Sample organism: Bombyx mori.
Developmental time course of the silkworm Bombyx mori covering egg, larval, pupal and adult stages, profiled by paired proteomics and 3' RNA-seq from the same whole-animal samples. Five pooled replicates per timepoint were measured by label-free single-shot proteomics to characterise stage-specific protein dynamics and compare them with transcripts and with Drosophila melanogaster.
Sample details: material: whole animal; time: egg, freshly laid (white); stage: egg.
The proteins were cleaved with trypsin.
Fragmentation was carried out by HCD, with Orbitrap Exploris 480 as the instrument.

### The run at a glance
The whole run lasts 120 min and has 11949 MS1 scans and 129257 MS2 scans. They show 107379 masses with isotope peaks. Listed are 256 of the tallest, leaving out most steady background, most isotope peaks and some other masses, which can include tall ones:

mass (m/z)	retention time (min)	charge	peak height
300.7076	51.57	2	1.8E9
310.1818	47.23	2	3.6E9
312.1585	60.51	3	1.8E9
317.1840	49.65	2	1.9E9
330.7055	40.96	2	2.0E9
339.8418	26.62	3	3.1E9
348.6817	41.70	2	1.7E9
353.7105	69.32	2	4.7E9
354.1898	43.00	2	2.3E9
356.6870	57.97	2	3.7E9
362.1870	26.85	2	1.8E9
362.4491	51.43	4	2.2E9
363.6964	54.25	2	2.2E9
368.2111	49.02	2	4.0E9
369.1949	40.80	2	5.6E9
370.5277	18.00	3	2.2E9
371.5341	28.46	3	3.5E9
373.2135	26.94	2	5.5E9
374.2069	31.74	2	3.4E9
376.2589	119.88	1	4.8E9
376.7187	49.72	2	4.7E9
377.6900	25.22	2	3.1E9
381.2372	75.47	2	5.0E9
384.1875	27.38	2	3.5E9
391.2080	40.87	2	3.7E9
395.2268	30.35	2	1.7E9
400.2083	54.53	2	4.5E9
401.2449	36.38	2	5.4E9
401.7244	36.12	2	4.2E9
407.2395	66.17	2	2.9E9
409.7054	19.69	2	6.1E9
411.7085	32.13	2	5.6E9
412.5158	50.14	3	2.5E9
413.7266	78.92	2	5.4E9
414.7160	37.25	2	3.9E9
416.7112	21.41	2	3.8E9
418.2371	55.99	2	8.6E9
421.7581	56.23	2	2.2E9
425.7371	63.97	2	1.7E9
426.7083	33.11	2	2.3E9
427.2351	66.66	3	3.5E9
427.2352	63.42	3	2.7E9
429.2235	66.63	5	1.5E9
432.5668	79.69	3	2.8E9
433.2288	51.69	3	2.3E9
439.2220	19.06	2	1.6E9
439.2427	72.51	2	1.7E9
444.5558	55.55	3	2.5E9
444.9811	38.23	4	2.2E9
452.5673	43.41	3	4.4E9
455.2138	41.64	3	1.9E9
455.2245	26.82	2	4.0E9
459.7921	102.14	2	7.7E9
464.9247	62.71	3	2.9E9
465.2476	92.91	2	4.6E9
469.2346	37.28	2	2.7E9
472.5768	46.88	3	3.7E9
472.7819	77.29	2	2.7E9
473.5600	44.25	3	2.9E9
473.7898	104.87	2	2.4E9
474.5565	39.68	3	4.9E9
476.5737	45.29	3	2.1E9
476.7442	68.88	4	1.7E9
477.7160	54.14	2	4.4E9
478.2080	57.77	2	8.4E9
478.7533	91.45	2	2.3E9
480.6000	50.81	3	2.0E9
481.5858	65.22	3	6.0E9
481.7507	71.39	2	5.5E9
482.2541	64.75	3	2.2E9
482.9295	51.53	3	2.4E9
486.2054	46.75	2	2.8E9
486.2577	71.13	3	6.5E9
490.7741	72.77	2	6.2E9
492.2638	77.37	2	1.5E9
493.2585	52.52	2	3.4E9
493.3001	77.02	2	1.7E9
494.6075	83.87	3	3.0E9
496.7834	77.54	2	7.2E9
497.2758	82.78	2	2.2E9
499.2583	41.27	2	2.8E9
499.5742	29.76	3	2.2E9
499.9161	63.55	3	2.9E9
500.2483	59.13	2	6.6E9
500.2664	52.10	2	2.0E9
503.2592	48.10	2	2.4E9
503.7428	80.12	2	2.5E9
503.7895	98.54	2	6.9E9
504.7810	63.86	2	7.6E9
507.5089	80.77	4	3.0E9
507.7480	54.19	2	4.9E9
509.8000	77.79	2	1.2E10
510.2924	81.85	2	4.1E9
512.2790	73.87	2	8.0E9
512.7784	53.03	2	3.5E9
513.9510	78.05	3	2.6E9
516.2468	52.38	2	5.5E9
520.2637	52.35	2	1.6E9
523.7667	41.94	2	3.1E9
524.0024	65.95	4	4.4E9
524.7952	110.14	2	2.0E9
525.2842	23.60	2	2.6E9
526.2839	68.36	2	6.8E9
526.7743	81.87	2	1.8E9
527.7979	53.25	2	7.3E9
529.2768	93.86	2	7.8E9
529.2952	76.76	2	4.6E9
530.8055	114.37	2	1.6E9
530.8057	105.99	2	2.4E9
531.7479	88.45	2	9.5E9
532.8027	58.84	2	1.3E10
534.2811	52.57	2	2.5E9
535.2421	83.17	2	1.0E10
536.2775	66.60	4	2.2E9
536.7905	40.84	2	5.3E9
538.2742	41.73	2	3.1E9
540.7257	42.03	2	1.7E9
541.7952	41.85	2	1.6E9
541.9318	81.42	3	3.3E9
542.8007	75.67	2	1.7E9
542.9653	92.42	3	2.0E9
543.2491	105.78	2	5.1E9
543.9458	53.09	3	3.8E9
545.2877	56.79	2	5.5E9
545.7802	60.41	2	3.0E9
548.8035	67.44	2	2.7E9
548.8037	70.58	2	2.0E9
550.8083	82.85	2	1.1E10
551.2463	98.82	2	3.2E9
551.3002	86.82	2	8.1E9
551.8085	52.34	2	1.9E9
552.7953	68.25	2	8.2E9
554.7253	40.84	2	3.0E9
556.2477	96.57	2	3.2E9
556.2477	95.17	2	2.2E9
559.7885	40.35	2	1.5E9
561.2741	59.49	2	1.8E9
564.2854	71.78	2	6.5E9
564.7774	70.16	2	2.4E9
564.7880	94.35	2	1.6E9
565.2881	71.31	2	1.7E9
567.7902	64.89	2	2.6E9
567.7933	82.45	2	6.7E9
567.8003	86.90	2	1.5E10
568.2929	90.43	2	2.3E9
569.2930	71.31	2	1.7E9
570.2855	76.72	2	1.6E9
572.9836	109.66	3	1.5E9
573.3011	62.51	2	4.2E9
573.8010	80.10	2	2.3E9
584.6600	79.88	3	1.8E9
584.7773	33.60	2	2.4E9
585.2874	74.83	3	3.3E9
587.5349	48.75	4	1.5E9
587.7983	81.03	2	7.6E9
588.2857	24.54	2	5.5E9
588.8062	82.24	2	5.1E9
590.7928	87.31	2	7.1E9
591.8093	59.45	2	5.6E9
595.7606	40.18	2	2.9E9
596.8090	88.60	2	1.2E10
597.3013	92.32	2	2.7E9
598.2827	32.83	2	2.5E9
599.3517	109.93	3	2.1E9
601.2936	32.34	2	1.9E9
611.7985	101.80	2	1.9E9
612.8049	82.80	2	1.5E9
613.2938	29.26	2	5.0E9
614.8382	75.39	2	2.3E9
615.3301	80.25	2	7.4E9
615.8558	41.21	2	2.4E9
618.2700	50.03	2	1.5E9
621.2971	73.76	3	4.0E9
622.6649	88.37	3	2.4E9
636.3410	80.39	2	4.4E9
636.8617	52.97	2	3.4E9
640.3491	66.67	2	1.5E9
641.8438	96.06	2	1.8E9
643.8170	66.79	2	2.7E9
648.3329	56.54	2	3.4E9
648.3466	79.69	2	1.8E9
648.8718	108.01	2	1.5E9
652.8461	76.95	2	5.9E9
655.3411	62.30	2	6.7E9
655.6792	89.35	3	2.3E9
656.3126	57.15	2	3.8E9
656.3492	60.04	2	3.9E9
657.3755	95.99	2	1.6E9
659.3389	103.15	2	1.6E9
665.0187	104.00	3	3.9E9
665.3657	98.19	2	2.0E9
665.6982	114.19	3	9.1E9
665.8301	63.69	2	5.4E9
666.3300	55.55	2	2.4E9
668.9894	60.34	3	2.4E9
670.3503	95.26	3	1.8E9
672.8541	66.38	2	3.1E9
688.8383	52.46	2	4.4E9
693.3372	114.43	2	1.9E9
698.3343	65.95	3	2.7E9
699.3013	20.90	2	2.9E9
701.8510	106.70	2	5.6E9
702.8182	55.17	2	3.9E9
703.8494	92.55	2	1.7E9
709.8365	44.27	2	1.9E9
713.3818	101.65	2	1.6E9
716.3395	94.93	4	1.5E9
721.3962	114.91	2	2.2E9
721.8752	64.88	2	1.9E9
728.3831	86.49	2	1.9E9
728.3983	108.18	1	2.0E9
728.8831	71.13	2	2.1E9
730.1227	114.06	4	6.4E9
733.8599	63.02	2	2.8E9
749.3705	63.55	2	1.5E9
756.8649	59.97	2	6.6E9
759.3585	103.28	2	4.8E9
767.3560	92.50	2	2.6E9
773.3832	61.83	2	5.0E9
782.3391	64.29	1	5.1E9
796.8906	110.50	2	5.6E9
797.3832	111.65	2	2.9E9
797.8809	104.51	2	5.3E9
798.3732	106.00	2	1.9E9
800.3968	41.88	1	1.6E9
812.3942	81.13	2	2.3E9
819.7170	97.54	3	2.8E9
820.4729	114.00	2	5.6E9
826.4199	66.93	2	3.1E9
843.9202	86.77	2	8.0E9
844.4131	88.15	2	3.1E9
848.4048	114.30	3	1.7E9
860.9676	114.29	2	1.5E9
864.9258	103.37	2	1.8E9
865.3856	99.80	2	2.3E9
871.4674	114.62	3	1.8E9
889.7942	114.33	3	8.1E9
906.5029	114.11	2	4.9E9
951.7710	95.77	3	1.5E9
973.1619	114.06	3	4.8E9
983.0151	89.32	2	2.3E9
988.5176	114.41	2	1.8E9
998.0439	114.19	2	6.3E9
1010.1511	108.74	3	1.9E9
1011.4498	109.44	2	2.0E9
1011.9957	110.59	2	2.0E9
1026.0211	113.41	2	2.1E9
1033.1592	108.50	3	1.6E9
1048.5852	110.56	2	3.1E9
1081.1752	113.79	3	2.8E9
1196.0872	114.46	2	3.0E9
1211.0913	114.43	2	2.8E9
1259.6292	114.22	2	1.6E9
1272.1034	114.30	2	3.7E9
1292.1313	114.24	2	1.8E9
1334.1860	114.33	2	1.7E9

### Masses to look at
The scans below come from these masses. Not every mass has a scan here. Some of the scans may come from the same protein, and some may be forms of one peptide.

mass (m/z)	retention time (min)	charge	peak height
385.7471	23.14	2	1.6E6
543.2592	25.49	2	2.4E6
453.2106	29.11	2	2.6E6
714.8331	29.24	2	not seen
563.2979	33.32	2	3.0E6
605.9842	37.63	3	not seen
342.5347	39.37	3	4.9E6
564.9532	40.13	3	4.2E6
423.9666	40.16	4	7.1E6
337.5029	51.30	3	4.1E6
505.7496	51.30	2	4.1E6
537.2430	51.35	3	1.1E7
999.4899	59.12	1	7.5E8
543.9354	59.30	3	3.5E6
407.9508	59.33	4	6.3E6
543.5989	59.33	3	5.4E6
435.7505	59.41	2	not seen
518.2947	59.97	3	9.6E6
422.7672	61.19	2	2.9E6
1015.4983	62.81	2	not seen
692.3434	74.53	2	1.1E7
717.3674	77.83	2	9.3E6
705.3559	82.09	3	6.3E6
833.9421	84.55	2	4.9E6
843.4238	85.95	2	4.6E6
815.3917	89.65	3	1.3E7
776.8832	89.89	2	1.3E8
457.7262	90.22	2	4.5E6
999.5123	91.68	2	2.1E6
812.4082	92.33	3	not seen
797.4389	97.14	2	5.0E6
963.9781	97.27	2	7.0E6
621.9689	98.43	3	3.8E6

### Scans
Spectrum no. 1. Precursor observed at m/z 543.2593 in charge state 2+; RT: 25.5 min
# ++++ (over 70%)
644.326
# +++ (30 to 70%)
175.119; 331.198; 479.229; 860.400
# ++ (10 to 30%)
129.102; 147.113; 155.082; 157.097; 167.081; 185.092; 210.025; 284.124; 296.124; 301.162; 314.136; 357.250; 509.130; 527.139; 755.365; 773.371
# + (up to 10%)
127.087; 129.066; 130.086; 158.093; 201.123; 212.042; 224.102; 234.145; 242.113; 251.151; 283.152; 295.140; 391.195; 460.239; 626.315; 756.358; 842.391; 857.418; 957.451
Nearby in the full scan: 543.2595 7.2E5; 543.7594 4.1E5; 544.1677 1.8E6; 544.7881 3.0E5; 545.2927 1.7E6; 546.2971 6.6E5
Peaks accounted for:
y6 644.326
y3 331.198
y8 860.400
y9²⁺ 479.229
int. PSE-H2O 296.124
int. PS 185.092
int. PSE 314.136
y1 147.113
int. PS-CO 157.097
y1-H2O 129.102
y7 773.371
int. PS-H2O 167.081
y7-H2O 755.365
int. GP 155.082
int. GP-CO 127.087
int. GPS 242.113
y8-H2O 842.391
y2 234.145
y1-NH3 130.086
b2 129.066
y6-H2O 626.315
y9 957.451
int. GPS-H2O 224.102
y4 460.239
b4-H2O 295.140
Candidate: AGPSEPSEPSK
P(correct): 99%
Other contenders: nothing close

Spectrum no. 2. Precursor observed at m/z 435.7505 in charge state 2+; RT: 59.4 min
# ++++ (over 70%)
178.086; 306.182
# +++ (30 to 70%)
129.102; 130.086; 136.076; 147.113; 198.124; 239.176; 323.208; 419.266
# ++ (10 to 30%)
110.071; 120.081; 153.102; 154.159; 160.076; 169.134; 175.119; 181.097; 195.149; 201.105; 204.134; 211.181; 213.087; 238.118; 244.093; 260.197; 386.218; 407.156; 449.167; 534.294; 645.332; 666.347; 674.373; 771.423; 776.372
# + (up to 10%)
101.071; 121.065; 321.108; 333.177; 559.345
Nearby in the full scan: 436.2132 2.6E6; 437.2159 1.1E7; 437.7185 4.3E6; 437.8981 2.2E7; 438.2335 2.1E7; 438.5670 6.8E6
Peaks accounted for:
y1 147.113
y1-H2O 129.102
y1-NH3 130.086
y7²⁺ 386.218
y6 674.373
y2 204.134
a2 169.134
y7 771.423
y5 559.345
y3 333.177
Candidate: VPDLIEGK
P(correct): 99%
Other contenders: nothing close

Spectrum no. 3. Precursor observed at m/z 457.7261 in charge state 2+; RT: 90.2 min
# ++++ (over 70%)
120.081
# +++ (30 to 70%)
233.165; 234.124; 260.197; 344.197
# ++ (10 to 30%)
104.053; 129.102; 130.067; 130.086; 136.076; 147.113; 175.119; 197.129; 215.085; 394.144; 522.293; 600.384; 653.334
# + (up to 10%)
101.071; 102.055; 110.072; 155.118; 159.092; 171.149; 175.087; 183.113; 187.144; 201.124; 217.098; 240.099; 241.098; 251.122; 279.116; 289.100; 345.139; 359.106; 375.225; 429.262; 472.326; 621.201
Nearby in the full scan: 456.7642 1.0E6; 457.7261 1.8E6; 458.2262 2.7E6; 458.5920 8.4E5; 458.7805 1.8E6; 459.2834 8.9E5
Peaks accounted for:
imm(F) 120.081
y2 260.197
a2 234.124
y1 147.113
y1-H2O 129.102
y4 522.293
int. MFD 394.144
y5 653.334
imm(M) 104.053
y1-NH3 130.086
y3 375.225
int. FM-CO 251.122
int. FM 279.116
Candidate: NFMFDIK
P(correct): 99%
Other contenders: nothing close

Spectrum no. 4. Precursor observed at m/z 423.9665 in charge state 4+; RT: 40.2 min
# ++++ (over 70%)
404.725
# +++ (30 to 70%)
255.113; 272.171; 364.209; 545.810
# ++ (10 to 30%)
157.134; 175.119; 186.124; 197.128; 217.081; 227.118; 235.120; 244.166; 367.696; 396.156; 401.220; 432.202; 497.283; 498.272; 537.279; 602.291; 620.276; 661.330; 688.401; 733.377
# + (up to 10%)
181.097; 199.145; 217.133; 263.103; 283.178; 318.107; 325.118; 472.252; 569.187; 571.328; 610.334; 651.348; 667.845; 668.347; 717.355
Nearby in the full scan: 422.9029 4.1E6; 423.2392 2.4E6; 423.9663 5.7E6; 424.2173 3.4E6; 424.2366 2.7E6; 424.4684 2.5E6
Peaks accounted for:
y7²⁺ 404.725
y2 272.171
y10²⁺ 545.810
y10³⁺ 364.209
y9²⁺ 497.283
int. PGRPE 537.279
y1 175.119
int. GK 186.124
y4 498.272
y12²⁺ M+1 668.347
y12²⁺ 667.845
y11²⁺ 610.334
int. PGK 283.178
int. FD 263.103
Candidate: NPFDEPGKPGRPEPR
P(correct): 99%
Other contenders: nothing close

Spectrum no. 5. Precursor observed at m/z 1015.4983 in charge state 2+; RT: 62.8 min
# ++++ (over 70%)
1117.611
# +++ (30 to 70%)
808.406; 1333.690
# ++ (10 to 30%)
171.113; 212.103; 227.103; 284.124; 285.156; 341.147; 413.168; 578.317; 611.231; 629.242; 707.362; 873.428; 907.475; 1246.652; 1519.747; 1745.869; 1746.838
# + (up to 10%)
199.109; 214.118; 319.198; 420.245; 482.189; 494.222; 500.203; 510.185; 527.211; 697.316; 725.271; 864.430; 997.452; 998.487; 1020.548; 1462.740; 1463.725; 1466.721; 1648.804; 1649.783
Peaks accounted for:
y11 1117.611
y8 808.406
y13 1333.690
y15 1519.747
int. PEGE 413.168
y17²⁺ 873.428
b3 285.156
int. PE 227.103
b2 171.113
int. PEGESE 629.242
y9 907.475
y12 1246.652
y6 578.317
int. NP 212.103
int. PEG 284.124
int. NPE 341.147
y7 707.362
int. PE-CO 199.109
y17-H2O²⁺ 864.430
y4 420.245
y14 1462.740
b7 697.316
y3 319.198
y16 1648.804
int. PEGES 500.203
int. VN 214.118
b5-NH3 494.222
Candidate: AVNPEGESEPLVTESATTAK
P(correct): 99%
Other contenders: nothing close

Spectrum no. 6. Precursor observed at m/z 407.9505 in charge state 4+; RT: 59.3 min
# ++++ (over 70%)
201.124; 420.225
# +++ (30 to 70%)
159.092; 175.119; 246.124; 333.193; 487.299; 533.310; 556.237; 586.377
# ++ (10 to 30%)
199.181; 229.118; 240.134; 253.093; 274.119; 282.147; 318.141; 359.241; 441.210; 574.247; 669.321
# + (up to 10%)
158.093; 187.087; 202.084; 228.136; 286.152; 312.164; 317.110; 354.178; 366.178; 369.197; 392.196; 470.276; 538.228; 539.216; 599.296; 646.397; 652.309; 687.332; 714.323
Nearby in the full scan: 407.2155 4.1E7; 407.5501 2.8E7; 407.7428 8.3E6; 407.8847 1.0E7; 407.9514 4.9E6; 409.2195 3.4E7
Peaks accounted for:
a2 201.124
y1 175.119
b4²⁺ 240.134
b2 229.118
y5 714.323
b3 366.178
y1-NH3 158.093
y4 599.296
Candidate: IDHLIEGHDYNFR
P(correct): 99%
Other contenders: nothing close
Looks chimeric with: EKNSDLISWK (3+, m/z 407.22): y2 333.193, y3 420.225, y4 533.310, b5 574.247, y5 646.397, b6 687.332

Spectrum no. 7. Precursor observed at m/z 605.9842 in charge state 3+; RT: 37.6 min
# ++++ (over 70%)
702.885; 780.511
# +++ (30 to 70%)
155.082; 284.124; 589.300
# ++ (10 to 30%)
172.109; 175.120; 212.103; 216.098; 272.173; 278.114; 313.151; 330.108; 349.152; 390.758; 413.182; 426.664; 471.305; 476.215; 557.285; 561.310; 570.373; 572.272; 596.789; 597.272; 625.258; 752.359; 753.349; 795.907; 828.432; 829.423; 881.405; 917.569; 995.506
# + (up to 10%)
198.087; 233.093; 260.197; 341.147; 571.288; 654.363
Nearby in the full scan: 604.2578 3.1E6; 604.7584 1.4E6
Peaks accounted for:
y13²⁺ 702.885
y7 780.511
int. PGE 284.124
y1 175.120
int. PSDSTH 625.258
y7²⁺ 390.758
y5 570.373
y2 272.173
y4 471.305
y8 917.569
int. GPG 212.103
y12²⁺ 654.363
int. GPGE 341.147
Candidate: AGPGEPSDSTHPIVAKPR
P(correct): 99%
Other contenders: nothing close

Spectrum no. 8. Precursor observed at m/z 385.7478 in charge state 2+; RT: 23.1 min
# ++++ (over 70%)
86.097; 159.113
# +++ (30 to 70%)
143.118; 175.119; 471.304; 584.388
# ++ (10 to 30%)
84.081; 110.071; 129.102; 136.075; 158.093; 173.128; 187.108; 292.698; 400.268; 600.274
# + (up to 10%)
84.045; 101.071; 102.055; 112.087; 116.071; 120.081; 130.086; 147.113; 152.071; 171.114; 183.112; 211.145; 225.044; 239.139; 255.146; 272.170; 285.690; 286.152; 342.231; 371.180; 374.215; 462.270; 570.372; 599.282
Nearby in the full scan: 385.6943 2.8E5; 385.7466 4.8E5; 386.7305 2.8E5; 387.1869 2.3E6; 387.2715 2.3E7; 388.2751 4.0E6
Peaks accounted for:
imm(L/I) 86.097
a2 159.113
y5 584.388
y4 471.304
y1 175.119
b2 187.108
y5²⁺ 292.698
imm(K-NH3) 84.081
y3 400.268
y1-NH3 158.093
y2 272.170
imm(R-NH3) 112.087
y6²⁺ 342.231
y2-NH3 255.146
Candidate: SVIAKPR
P(correct): 99%
Other contenders: nothing close

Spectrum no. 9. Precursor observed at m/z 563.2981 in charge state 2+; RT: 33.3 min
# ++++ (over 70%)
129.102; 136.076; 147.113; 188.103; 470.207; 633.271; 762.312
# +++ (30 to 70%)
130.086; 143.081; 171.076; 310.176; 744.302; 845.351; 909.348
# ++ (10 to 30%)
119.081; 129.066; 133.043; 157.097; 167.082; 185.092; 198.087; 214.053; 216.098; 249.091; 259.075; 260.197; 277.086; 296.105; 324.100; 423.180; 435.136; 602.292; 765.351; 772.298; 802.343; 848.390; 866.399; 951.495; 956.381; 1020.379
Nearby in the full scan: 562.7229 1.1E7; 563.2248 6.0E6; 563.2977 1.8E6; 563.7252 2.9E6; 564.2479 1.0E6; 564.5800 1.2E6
Peaks accounted for:
y1 147.113
imm(Y) 136.076
y1-H2O 129.102
y1-NH3 130.086
b7 765.351
b8 866.399
b8-H2O 848.390
b6 602.292
y2 260.197
Candidate: RADTGTYTLK
P(correct): 90%
Other contenders: nothing close
Looks chimeric with: NTM(+15.99)EYC(+57.02)YK (2+, m/z 562.72): b2 216.098, y2 310.176, y3 470.207, y4 633.271, y5 762.312, y6 909.348

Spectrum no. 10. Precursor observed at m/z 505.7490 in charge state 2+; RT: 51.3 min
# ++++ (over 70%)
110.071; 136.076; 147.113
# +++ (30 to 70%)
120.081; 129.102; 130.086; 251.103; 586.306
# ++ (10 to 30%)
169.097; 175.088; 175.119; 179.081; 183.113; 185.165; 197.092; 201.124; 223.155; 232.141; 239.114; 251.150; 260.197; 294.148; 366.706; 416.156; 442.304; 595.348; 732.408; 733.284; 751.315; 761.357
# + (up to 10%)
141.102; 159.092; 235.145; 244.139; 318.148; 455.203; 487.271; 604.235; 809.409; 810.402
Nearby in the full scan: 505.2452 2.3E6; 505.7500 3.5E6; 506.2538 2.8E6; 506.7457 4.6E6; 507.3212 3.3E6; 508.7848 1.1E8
Peaks accounted for:
imm(H) 110.071
y1 147.113
imm(Y) 136.076
y1-H2O 129.102
y1-NH3 130.086
imm(F) 120.081
a2 251.103
y6²⁺ 366.706
y5 595.348
b6 751.315
b3 416.156
b6-H2O 733.284
int. HT 239.114
y2 260.197
y6 732.408
b5 604.235
Candidate: DYHTSFIK
P(correct): 98%
Other contenders: nothing close

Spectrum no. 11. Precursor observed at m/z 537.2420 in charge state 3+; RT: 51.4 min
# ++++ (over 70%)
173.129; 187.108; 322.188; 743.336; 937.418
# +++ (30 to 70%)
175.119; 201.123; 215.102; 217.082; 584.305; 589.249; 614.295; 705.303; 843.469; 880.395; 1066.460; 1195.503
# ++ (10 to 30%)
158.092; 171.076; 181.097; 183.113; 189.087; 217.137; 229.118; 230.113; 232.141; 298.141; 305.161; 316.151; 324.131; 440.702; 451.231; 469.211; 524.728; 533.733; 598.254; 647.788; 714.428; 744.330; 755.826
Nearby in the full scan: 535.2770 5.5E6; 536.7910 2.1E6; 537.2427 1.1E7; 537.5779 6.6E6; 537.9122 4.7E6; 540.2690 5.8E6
Peaks accounted for:
a2 173.129
y7 937.418
int. DV-CO 187.108
y2 322.188
y5 743.336
y8 1066.460
y9 1195.503
y1 175.119
y4 614.295
int. TD 217.082
b2 201.123
y6 880.395
int. DV 215.102
y9-H2O²⁺ 589.249
y11²⁺ 705.303
b3 316.151
y6²⁺ 440.702
y10²⁺ 647.788
y9²⁺ 598.254
y12²⁺ 755.826
y7²⁺ 469.211
y8²⁺ 533.733
int. VE 229.118
y8-H2O²⁺ 524.728
y3 451.231
int. TD-CO 189.087
b3-H2O 298.141
y2-NH3 305.161
y1-NH3 158.092
int. EGH 324.131
b2-H2O 183.113
Candidate: VTDVEEGHEYEFR
P(correct): 99%
Other contenders: nothing close

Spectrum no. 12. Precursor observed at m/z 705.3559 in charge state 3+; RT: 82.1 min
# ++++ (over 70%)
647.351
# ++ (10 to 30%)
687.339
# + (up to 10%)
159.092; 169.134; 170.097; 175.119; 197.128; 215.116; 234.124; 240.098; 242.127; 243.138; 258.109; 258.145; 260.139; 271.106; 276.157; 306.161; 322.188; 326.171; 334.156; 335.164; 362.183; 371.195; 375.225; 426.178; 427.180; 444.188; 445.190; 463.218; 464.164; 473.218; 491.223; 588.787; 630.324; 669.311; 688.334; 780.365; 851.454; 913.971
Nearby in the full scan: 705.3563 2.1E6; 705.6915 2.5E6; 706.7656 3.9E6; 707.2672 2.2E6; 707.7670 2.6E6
Peaks accounted for:
imm(W) 159.092
y17²⁺ 913.971
y7 851.454
y3 375.225
a2 260.139
y2 276.157
y2-H2O 258.145
Candidate: WTPPREDGGAPVEAYIVEK
P(correct): 60%
Other contenders: nothing close

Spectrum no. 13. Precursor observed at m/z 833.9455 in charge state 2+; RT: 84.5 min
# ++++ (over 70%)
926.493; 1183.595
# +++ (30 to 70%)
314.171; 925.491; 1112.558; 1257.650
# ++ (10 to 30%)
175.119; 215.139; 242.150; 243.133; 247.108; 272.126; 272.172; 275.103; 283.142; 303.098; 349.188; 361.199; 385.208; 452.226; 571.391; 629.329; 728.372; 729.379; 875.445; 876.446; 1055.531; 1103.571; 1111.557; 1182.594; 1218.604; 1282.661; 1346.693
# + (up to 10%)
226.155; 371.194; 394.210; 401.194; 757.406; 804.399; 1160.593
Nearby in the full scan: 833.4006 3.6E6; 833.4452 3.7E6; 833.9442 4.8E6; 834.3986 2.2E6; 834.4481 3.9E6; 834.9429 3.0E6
Peaks accounted for:
y8 M+1 926.493
y11 M+1 1183.595
y8 925.491
y10 M+1 1112.558
b3 314.171
b2 243.133
y10 1111.557
y1 175.119
y11 1182.594
b4 385.208
y2 361.199
int. AAV 242.150
a2 215.139
int. EAA 272.126
y6 757.406
int. EAAV 371.194
Candidate: LEAAVAGEPAPAVEWR picked at isotope +1
P(correct): 90%
Other contenders: nothing close

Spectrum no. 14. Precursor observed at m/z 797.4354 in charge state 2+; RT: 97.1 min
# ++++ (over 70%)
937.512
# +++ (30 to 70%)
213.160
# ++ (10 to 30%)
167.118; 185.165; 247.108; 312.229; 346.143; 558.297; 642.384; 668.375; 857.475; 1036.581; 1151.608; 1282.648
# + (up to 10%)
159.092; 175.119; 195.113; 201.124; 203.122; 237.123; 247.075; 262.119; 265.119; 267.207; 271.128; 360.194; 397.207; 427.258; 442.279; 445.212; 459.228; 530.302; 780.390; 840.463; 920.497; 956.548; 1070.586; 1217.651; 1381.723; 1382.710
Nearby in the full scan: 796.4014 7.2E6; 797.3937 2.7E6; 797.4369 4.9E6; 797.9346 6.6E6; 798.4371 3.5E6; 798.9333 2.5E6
Peaks accounted for:
y9 937.512
b2 213.160
int. VMD 346.143
a2 185.165
b3 312.229
y11 1151.608
y12 1282.648
y10 1036.581
b5 558.297
y6 668.375
y4 442.279
int. LVMD 459.228
int. VMDV 445.212
y1 175.119
y13 1381.723
int. EGPL 397.207
y8 840.463
int. MD 247.075
a5 530.302
Candidate: VLVMDVPTAPEGPLR
P(correct): 99%
Other contenders: nothing close
Looks chimeric with: YTLFNVGSAPAVEVK (2+, m/z 797.93): b2 265.119, y6 642.384, y9 857.475, y10 956.548, y11 1070.586, y12 1217.651

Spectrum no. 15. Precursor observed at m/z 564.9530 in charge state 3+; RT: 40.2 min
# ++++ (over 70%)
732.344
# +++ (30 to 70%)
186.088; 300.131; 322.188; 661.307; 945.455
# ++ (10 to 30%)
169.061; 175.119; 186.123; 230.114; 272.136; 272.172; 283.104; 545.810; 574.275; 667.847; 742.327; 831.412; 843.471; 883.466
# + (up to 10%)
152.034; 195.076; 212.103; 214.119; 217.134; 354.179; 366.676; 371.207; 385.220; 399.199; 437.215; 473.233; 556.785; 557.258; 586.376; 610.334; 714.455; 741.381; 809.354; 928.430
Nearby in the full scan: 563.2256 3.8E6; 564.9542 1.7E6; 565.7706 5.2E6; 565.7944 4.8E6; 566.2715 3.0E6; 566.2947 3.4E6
Same neutral mass as scan 4, at another charge and at about the same time. Recurring here: that scan's y1, y2, y10²⁺, y11²⁺ and y12²⁺.
Peaks accounted for:
y1 175.119
y2 272.172
y10²⁺ 545.810
y12²⁺ 667.847
b2-NH3 195.076
y13²⁺ 741.381
y11²⁺ 610.334
b2 212.103
Candidate: NPFDEPGKPGRPEPR
P(correct): 90%
Other contenders: nothing close

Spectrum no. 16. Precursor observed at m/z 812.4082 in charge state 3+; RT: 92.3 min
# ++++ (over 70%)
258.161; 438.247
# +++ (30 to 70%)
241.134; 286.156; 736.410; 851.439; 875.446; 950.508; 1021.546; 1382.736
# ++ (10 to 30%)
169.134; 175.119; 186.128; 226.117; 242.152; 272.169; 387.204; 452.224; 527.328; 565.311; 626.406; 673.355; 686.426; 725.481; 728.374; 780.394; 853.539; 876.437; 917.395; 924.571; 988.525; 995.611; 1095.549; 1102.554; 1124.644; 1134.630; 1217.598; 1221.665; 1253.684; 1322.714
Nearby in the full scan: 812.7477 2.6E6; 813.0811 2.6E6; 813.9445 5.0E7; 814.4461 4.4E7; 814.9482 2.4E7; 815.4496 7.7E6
Peaks accounted for:
a2 258.161
y4 438.247
y8 851.439
y10 1021.546
y7 736.410
b2 286.156
y9 950.508
y13 1322.714
y12 1221.665
int. LQ 242.152
b3 387.204
y11 1134.630
b9 917.395
int. QP 226.117
Candidate: WVTAGETDGPVTSLAVDGLQPGHK
P(correct): 90%
Other contenders: nothing close

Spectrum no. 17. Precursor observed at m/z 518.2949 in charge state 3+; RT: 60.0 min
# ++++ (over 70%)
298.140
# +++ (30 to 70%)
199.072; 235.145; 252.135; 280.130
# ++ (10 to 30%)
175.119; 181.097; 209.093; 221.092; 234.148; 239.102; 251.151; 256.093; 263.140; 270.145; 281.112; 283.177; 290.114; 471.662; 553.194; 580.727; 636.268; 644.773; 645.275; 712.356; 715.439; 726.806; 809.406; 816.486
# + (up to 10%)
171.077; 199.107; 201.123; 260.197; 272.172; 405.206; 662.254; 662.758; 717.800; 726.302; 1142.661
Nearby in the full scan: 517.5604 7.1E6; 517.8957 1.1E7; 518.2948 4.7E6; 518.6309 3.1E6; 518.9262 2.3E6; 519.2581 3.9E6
Peaks accounted for:
y6 715.439
y7 816.486
y11 1142.661
y2 260.197
Candidate: AGPGKPSAATDNLLIK
P(correct): 90%
Other contenders: nothing close

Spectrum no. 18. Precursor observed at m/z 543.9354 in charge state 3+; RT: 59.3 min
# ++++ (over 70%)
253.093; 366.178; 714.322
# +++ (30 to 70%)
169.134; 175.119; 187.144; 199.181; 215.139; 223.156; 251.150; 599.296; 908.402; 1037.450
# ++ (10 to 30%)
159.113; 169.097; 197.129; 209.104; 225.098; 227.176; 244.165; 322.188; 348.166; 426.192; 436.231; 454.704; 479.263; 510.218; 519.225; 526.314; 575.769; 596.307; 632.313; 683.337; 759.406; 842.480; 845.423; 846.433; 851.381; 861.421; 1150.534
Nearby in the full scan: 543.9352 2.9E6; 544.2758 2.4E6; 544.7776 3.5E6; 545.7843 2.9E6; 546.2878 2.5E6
Peaks accounted for:
y5 714.322
int. DH 253.093
b3 366.178
y4 599.296
y8 1037.450
int. LI-CO 199.181
int. HL 251.150
y7 908.402
int. HL-CO 223.156
y1 175.119
y6²⁺ 426.192
y9 1150.534
y2 322.188
y7²⁺ 454.704
int. LI 227.176
y10²⁺ 632.313
int. DH-CO 225.098
b3-H2O 348.166
b4 479.263
y9²⁺ 575.769
y3 436.231
y8²⁺ 519.225
y6 851.381
y8-H2O²⁺ 510.218
Candidate: IDHLIEGHDYNFR picked at isotope +1
P(correct): 99%
Other contenders: nothing close

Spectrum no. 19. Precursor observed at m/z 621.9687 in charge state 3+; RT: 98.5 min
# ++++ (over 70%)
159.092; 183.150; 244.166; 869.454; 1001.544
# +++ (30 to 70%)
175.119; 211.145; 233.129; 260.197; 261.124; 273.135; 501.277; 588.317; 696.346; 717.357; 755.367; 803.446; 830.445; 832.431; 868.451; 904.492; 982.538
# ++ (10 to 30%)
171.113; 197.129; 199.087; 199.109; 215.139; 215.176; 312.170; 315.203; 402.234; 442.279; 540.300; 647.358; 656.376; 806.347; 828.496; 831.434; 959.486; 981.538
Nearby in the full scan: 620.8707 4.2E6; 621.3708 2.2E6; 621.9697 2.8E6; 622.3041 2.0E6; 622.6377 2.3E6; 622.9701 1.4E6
Peaks accounted for:
y2 244.166
imm(W) 159.092
y5 588.317
y6 717.357
a2 273.135
y7 830.445
y8 959.486
y3 315.203
y4 402.234
b6 806.347
Candidate: NWDKDFVELEWSAPK
P(correct): 99%
Other contenders: nothing close

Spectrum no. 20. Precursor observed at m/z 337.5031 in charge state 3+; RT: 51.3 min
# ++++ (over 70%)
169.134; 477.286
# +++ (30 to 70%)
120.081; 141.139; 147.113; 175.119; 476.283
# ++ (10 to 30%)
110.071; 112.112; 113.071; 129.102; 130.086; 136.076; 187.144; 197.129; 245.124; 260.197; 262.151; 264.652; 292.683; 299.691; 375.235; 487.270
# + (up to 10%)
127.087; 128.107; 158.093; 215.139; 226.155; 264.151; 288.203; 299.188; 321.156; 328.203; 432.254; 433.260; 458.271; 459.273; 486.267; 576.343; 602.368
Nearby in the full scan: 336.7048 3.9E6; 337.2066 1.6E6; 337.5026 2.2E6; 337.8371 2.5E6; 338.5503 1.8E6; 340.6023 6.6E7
Peaks accounted for:
y4-H2O 476.283
imm(F) 120.081
y1 147.113
y1-H2O 129.102
y1-NH3 130.086
imm(H) 110.071
imm(Y) 136.076
y2 260.197
Candidate: DYHTSFIK
P(correct): 90%
Other contenders: nothing close

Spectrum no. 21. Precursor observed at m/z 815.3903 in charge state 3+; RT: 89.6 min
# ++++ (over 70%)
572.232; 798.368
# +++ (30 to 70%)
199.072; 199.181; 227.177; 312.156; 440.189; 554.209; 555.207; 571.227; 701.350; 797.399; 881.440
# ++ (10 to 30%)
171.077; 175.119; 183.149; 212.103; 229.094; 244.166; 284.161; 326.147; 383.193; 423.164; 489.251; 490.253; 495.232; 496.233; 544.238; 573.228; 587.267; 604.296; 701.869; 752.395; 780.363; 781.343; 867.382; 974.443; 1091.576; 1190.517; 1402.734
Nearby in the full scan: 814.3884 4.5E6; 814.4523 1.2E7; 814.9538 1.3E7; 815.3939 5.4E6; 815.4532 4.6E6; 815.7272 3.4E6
Peaks accounted for:
y7 881.440
y9 1091.576
y6 752.395
y8-NH3²⁺ 489.251
y1 175.119
Candidate: LKWEPPEDDGGEPIESYVVER
P(correct): 60%
Other contenders: nothing close

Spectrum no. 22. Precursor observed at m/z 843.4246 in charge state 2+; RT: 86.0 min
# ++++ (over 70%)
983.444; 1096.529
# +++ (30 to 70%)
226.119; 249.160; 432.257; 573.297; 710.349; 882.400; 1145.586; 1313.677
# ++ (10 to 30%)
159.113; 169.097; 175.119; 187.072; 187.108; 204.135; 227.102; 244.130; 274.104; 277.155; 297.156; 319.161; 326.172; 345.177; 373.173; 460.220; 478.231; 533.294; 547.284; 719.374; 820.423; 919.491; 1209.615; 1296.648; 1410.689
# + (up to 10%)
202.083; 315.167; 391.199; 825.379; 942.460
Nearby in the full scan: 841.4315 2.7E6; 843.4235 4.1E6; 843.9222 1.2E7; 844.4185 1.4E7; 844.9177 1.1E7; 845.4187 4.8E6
Peaks accounted for:
y10 1145.586
y10²⁺ 573.297
y12 1313.677
b3-H2O 226.119
b2-H2O 169.097
int. SGE 274.104
y12-NH3 1296.648
b2 187.108
y3 319.161
y7 820.423
a4 345.177
b4 373.173
y2 204.135
y8 919.491
y6 719.374
y5 533.294
a2 159.113
b3 244.130
int. PEV 326.172
Candidate: VSGEPAPEVTWTLN(+0.98)GK
P(correct): 99%
Other contenders: nothing close

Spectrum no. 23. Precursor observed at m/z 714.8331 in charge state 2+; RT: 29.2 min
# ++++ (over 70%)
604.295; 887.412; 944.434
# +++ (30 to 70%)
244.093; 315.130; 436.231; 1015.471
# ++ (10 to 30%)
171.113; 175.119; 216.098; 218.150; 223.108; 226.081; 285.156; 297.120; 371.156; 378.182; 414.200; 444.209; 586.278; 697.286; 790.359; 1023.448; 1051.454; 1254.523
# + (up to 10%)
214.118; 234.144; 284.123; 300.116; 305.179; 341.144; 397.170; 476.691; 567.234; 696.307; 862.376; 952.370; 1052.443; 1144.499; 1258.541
Peaks accounted for:
y10 944.434
y6 604.295
y9 887.412
int. NE 244.093
y11 1015.471
int. NEA 315.130
b3 285.156
b2 171.113
b4 414.200
int. NE-CO 216.098
int. GEPS 371.156
int. NEA-H2O 297.120
int. NE-H2O 226.081
y9²⁺ 444.209
y6-H2O 586.278
y8 790.359
int. PGE 284.123
y3 305.179
y2 234.144
b4-NH3 397.170
int. VN 214.118
int. GPGE 341.144
Candidate: AVNEAGPGEPSDASK
P(correct): 99%
Other contenders: nothing close

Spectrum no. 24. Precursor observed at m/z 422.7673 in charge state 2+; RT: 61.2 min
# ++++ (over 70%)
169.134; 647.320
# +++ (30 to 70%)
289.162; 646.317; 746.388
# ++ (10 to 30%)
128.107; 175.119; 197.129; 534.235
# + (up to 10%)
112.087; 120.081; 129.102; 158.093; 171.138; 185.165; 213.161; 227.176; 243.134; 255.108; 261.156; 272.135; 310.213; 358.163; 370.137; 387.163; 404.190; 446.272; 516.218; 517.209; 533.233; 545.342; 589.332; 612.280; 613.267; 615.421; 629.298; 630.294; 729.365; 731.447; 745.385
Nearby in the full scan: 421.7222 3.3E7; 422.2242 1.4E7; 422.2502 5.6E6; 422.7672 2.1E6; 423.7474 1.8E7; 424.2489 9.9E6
Peaks accounted for:
y1 175.119
y1-NH3 158.093
imm(R-NH3) 112.087
y5 545.342
y7 731.447
y4 446.272
Candidate: LSVVIASR
P(correct): 90%
Other contenders: nothing close

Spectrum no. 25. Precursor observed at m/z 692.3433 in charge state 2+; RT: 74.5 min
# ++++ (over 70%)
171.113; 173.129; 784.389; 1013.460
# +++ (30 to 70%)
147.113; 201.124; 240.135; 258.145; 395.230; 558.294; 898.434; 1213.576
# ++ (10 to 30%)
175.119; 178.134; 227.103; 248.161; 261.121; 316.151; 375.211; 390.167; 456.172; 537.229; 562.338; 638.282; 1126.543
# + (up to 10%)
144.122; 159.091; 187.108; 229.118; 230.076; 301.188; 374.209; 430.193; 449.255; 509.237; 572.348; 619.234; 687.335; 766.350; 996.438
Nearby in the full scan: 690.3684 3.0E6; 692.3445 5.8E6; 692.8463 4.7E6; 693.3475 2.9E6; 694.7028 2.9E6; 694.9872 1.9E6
Peaks accounted for:
int. SI-CO 173.129
y6 784.389
b2 171.113
y8 1013.460
y10 1213.576
b3-H2O 240.135
b3 258.145
y7 898.434
y4 558.294
y1 147.113
int. SI 201.124
y3 395.230
y2 248.161
int. PEY 390.167
int. PE 227.103
int. SID 316.151
y9 1126.543
int. DNPE 456.172
int. PEYFT 638.282
int. DN 230.076
y5 687.335
int. SIDN 430.193
int. VS 187.108
y8-NH3 996.438
int. ID 229.118
Candidate: AVSIDNPEYFTK
P(correct): 99%
Other contenders: nothing close

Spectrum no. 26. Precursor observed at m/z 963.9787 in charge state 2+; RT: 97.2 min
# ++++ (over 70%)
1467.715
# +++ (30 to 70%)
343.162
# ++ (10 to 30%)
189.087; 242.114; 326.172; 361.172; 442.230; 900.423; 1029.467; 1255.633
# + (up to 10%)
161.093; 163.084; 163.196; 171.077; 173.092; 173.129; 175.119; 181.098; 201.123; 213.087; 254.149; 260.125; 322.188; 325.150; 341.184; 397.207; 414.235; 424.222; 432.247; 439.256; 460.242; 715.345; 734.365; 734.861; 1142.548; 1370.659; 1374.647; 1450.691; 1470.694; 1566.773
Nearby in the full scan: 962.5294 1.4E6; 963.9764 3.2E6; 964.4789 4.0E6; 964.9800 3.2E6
Peaks accounted for:
y12 1467.715
b4-H2O 343.162
b3-H2O 242.114
y8 1029.467
y7 900.423
b5-H2O 442.230
b4 361.172
y10 1255.633
int. PDL 326.172
b2 189.087
y9 1142.548
y2 322.188
int. PD 213.087
y1 175.119
b3 260.125
b2-H2O 171.077
int. TV 201.123
y11 1370.659
y13 1566.773
y12-NH3 1450.691
y12²⁺ M+1 734.861
y12²⁺ 734.365
b5 460.242
a5 432.247
y5 715.345
int. TV-CO 173.129
int. PDLI 439.256
int. AT 173.092
a2 161.093
Candidate: TSATVPDLIEGQTYEFR
P(correct): 99%
Other contenders: nothing close

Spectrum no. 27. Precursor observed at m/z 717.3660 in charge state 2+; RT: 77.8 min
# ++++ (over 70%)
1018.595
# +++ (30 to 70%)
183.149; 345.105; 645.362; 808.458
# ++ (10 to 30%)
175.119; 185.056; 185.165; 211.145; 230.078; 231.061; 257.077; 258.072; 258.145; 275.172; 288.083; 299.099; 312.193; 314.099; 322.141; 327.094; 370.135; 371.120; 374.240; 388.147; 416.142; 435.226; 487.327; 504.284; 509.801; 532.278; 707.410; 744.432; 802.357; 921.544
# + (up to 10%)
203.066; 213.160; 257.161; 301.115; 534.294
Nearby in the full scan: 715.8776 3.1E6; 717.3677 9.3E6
Peaks accounted for:
y9 1018.595
y7 808.458
b4 345.105
int. PI-CO 183.149
int. PITGYI 645.362
int. PITGY 532.278
int. IV-CO 185.165
y3 374.240
y6 707.410
b2 231.061
b4-H2O 327.094
int. PI 211.145
y2-NH3 258.145
b3 288.083
y2 275.172
int. DGG 230.078
b5 416.142
int. PIT 312.193
int. YIVQ 504.284
y8 921.544
y4 487.327
int. ITGY 435.226
y9²⁺ 509.801
int. TGY 322.141
a5 388.147
int. IV 213.160
int. DGGA 301.115
y2-H2O 257.161
a2 203.066
Candidate: DDGGAPITGYIVQK
P(correct): 99%
Other contenders: nothing close

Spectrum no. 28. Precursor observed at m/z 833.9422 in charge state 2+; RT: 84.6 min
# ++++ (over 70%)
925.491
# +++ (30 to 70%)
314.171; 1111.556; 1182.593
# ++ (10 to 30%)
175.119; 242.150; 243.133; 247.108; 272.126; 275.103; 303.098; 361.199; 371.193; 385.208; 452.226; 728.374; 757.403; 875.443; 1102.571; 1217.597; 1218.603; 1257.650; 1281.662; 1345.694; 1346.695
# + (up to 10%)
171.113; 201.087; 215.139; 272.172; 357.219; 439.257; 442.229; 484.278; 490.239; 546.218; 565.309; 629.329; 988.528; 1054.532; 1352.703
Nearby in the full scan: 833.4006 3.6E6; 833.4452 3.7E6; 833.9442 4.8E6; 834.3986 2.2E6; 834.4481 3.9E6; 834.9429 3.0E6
Peaks accounted for:
y8 925.491
y11 1182.593
y10 1111.556
b3 314.171
b2 243.133
b4 385.208
y12 1281.662
y1 175.119
y2 361.199
int. AAV 242.150
y6 757.403
int. EAAV 371.193
int. EAA 272.126
a2 215.139
y9 1054.532
b5 484.278
y3 490.239
int. AV 171.113
y13 1352.703
int. EA 201.087
Candidate: LEAAVAGEPAPAVEWR picked at isotope +1
P(correct): 90%
Other contenders: nothing close

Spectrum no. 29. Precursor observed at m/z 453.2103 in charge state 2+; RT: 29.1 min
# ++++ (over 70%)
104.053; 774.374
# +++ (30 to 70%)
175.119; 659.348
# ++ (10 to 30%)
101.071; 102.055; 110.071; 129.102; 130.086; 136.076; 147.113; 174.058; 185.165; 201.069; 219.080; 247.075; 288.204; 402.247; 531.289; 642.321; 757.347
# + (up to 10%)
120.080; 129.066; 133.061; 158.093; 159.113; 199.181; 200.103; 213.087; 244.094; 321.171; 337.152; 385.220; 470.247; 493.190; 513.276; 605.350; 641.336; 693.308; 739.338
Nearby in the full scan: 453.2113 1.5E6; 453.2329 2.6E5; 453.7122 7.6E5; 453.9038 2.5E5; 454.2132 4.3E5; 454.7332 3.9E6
Peaks accounted for:
imm(M) 104.053
y6 774.374
y5 659.348
y1 175.119
y4 531.289
y5-NH3 642.321
imm(Q) 101.071
a2 219.080
y3 402.247
b2 247.075
y6-NH3 757.347
y2 288.204
imm(E) 102.055
y5-H2O²⁺ 321.171
int. DQ 244.094
y3-NH3 385.220
y1-NH3 158.093
y5-H2O 641.336
y4-H2O 513.276
Candidate: MDQENLR
P(correct): 99%
Other contenders: nothing close

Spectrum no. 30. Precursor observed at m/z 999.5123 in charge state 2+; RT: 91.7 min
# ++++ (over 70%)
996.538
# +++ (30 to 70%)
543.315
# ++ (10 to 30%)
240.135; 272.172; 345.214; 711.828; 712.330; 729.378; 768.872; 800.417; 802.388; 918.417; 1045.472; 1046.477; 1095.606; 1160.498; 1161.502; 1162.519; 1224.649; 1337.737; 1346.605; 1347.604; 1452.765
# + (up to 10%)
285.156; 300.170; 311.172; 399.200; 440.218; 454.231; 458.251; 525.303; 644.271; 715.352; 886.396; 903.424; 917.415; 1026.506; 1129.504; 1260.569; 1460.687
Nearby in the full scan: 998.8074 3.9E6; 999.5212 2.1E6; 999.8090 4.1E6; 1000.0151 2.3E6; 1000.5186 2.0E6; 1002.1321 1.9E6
Peaks accounted for:
y10 996.538
y5 543.315
y11 1095.606
y3 345.214
y12 1224.649
y14 1452.765
y7 729.378
y8 800.417
y13 1337.737
int. PVAGE 454.231
b3 285.156
y5-H2O 525.303
b8 903.424
b4 399.200
b8-NH3 886.396
b6-NH3 644.271
Candidate: VGQNFDLEVPVAGEPTPTK
P(correct): 99%
Other contenders: nothing close

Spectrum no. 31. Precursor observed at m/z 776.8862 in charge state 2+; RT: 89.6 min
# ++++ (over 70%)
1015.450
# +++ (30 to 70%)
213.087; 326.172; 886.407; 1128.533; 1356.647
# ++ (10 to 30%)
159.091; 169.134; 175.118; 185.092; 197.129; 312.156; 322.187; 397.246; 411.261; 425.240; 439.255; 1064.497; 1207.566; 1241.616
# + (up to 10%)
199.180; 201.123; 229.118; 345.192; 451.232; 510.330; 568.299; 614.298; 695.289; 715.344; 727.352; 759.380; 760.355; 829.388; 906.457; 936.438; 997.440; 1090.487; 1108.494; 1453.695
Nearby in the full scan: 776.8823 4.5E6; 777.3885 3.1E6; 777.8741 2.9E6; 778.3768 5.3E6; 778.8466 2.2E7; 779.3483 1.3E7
Peaks accounted for:
y8 1015.450
int. PDL 326.172
int. PD 213.087
y7 886.407
y9 1128.533
y11 1356.647
b3 312.156
y10 1241.616
a4 397.246
b4 425.240
y2 322.187
y1 175.118
int. PD-CO 185.092
a2 169.134
int. PDLI 439.255
b2 197.129
y12²⁺ 727.352
int. DL-CO 201.123
y12 1453.695
y6 829.388
y8-H2O 997.440
y5 715.344
int. DL 229.118
y3 451.232
int. PDLIE 568.299
y4 614.298
Candidate: VPDLIEGNTYEFR
P(correct): 99%
Other contenders: nothing close

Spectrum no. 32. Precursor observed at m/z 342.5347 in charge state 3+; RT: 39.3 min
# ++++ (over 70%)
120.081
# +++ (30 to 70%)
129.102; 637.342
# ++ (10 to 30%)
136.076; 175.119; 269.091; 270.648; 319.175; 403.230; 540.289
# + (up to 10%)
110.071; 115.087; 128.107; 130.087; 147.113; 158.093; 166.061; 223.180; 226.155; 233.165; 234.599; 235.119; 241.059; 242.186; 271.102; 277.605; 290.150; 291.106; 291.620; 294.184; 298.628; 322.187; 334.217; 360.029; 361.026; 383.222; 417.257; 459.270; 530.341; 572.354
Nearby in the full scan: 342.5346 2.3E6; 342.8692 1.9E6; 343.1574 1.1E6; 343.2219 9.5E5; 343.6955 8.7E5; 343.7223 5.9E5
Peaks accounted for:
imm(F) 120.081
y5 637.342
y5²⁺ 319.175
y1 175.119
y3 403.230
y4 540.289
y4²⁺ 270.648
imm(H) 110.071
int. PH 235.119
a2 233.165
y6²⁺ 383.222
int. LK 242.186
y2 290.150
y1-NH3 158.093
int. KP 226.155
Candidate: FLKPHIDR
P(correct): 99%
Other contenders: nothing close

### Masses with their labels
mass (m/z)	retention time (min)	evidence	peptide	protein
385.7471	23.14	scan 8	SVIAKPR	Hemolin (A0A8R2M820)
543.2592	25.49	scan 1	AGPSEPSEPSK	Hemolin (A0A8R2M820)
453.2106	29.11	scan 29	MDQENLR	Hemolin (A0A8R2M820)
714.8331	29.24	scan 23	AVNEAGPGEPSDASK	Hemolin (A0A8R2M820)
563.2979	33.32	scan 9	RADTGTYTLK	Hemolin (A0A8R2M820)
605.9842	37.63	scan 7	AGPGEPSDSTHPIVAKPR	Hemolin (A0A8R2M820)
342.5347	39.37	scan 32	FLKPHIDR	Hemolin (A0A8R2M820)
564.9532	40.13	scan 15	NPFDEPGKPGRPEPR	Hemolin (A0A8R2M820)
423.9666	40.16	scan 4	NPFDEPGKPGRPEPR	Hemolin (A0A8R2M820)
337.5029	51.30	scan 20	DYHTSFIK	Hemolin (A0A8R2M820)
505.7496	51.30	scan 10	DYHTSFIK	Hemolin (A0A8R2M820)
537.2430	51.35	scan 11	VTDVEEGHEYEFR	Hemolin (A0A8R2M820)
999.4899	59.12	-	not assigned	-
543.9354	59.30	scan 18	IDHLIEGHDYNFR picked at isotope +1	Hemolin (A0A8R2M820)
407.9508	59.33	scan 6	IDHLIEGHDYNFR	Hemolin (A0A8R2M820)
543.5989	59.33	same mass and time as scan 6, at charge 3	IDHLIEGHDYNFR	Hemolin (A0A8R2M820)
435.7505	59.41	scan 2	VPDLIEGK	Hemolin (A0A8R2M820)
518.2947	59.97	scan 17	AGPGKPSAATDNLLIK	Hemolin (A0A8R2M820)
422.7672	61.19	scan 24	LSVVIASR	Hemolin (A0A8R2M820)
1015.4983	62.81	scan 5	AVNPEGESEPLVTESATTAK	Hemolin (A0A8R2M820)
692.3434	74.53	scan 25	AVSIDNPEYFTK	Hemolin (A0A8R2M820)
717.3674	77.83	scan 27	DDGGAPITGYIVQK	Hemolin (A0A8R2M820)
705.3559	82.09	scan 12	WTPPREDGGAPVEAYIVEK (uncertain)	Hemolin (A0A8R2M820), if the peptide is right
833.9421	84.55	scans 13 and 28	LEAAVAGEPAPAVEWR picked at isotope +1	Hemolin (A0A8R2M820)
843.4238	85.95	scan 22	VSGEPAPEVTWTLN(+0.98)GK	Hemolin (A0A8R2M820)
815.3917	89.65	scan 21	LKWEPPEDDGGEPIESYVVER (uncertain)	Hemolin (A0A8R2M820), if the peptide is right
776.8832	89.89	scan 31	VPDLIEGNTYEFR	Hemolin (A0A8R2M820)
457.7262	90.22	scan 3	NFMFDIK	Hemolin (A0A8R2M820)
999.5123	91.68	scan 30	VGQNFDLEVPVAGEPTPTK	Hemolin (A0A8R2M820)
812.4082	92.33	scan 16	WVTAGETDGPVTSLAVDGLQPGHK	Hemolin (A0A8R2M820)
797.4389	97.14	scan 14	VLVMDVPTAPEGPLR	Hemolin (A0A8R2M820)
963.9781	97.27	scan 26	TSATVPDLIEGQTYEFR	Hemolin (A0A8R2M820)
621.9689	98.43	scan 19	NWDKDFVELEWSAPK	Hemolin (A0A8R2M820)

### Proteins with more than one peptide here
- Scans 1, 2, 3, 4, 5, 6, 7, 8, 9, 10, 11, 13, 14, 15, 16, 17, 18, 19, 20, 22, 23, 24, 25, 26, 27, 28, 29, 30, 31 and 32: 26 peptides of Hemolin (A0A8R2M820). These scans cover residues 4646-4689, 4712-4724, 4731-4756, 4805-4812, 4921-4940, 5007-5014, 5026-5041, 5105-5112, 5318-5332, 5367-5382, 5660-5675, 5686-5697, 5890-5906, 5913-5930, 6075-6098, 6191-6203, 6236-6242, 6245-6263, 6296-6305, 6319-6333, 6365-6371 and 6385-6397 of its 9878 residues. Scans 12 and 21 may belong here too.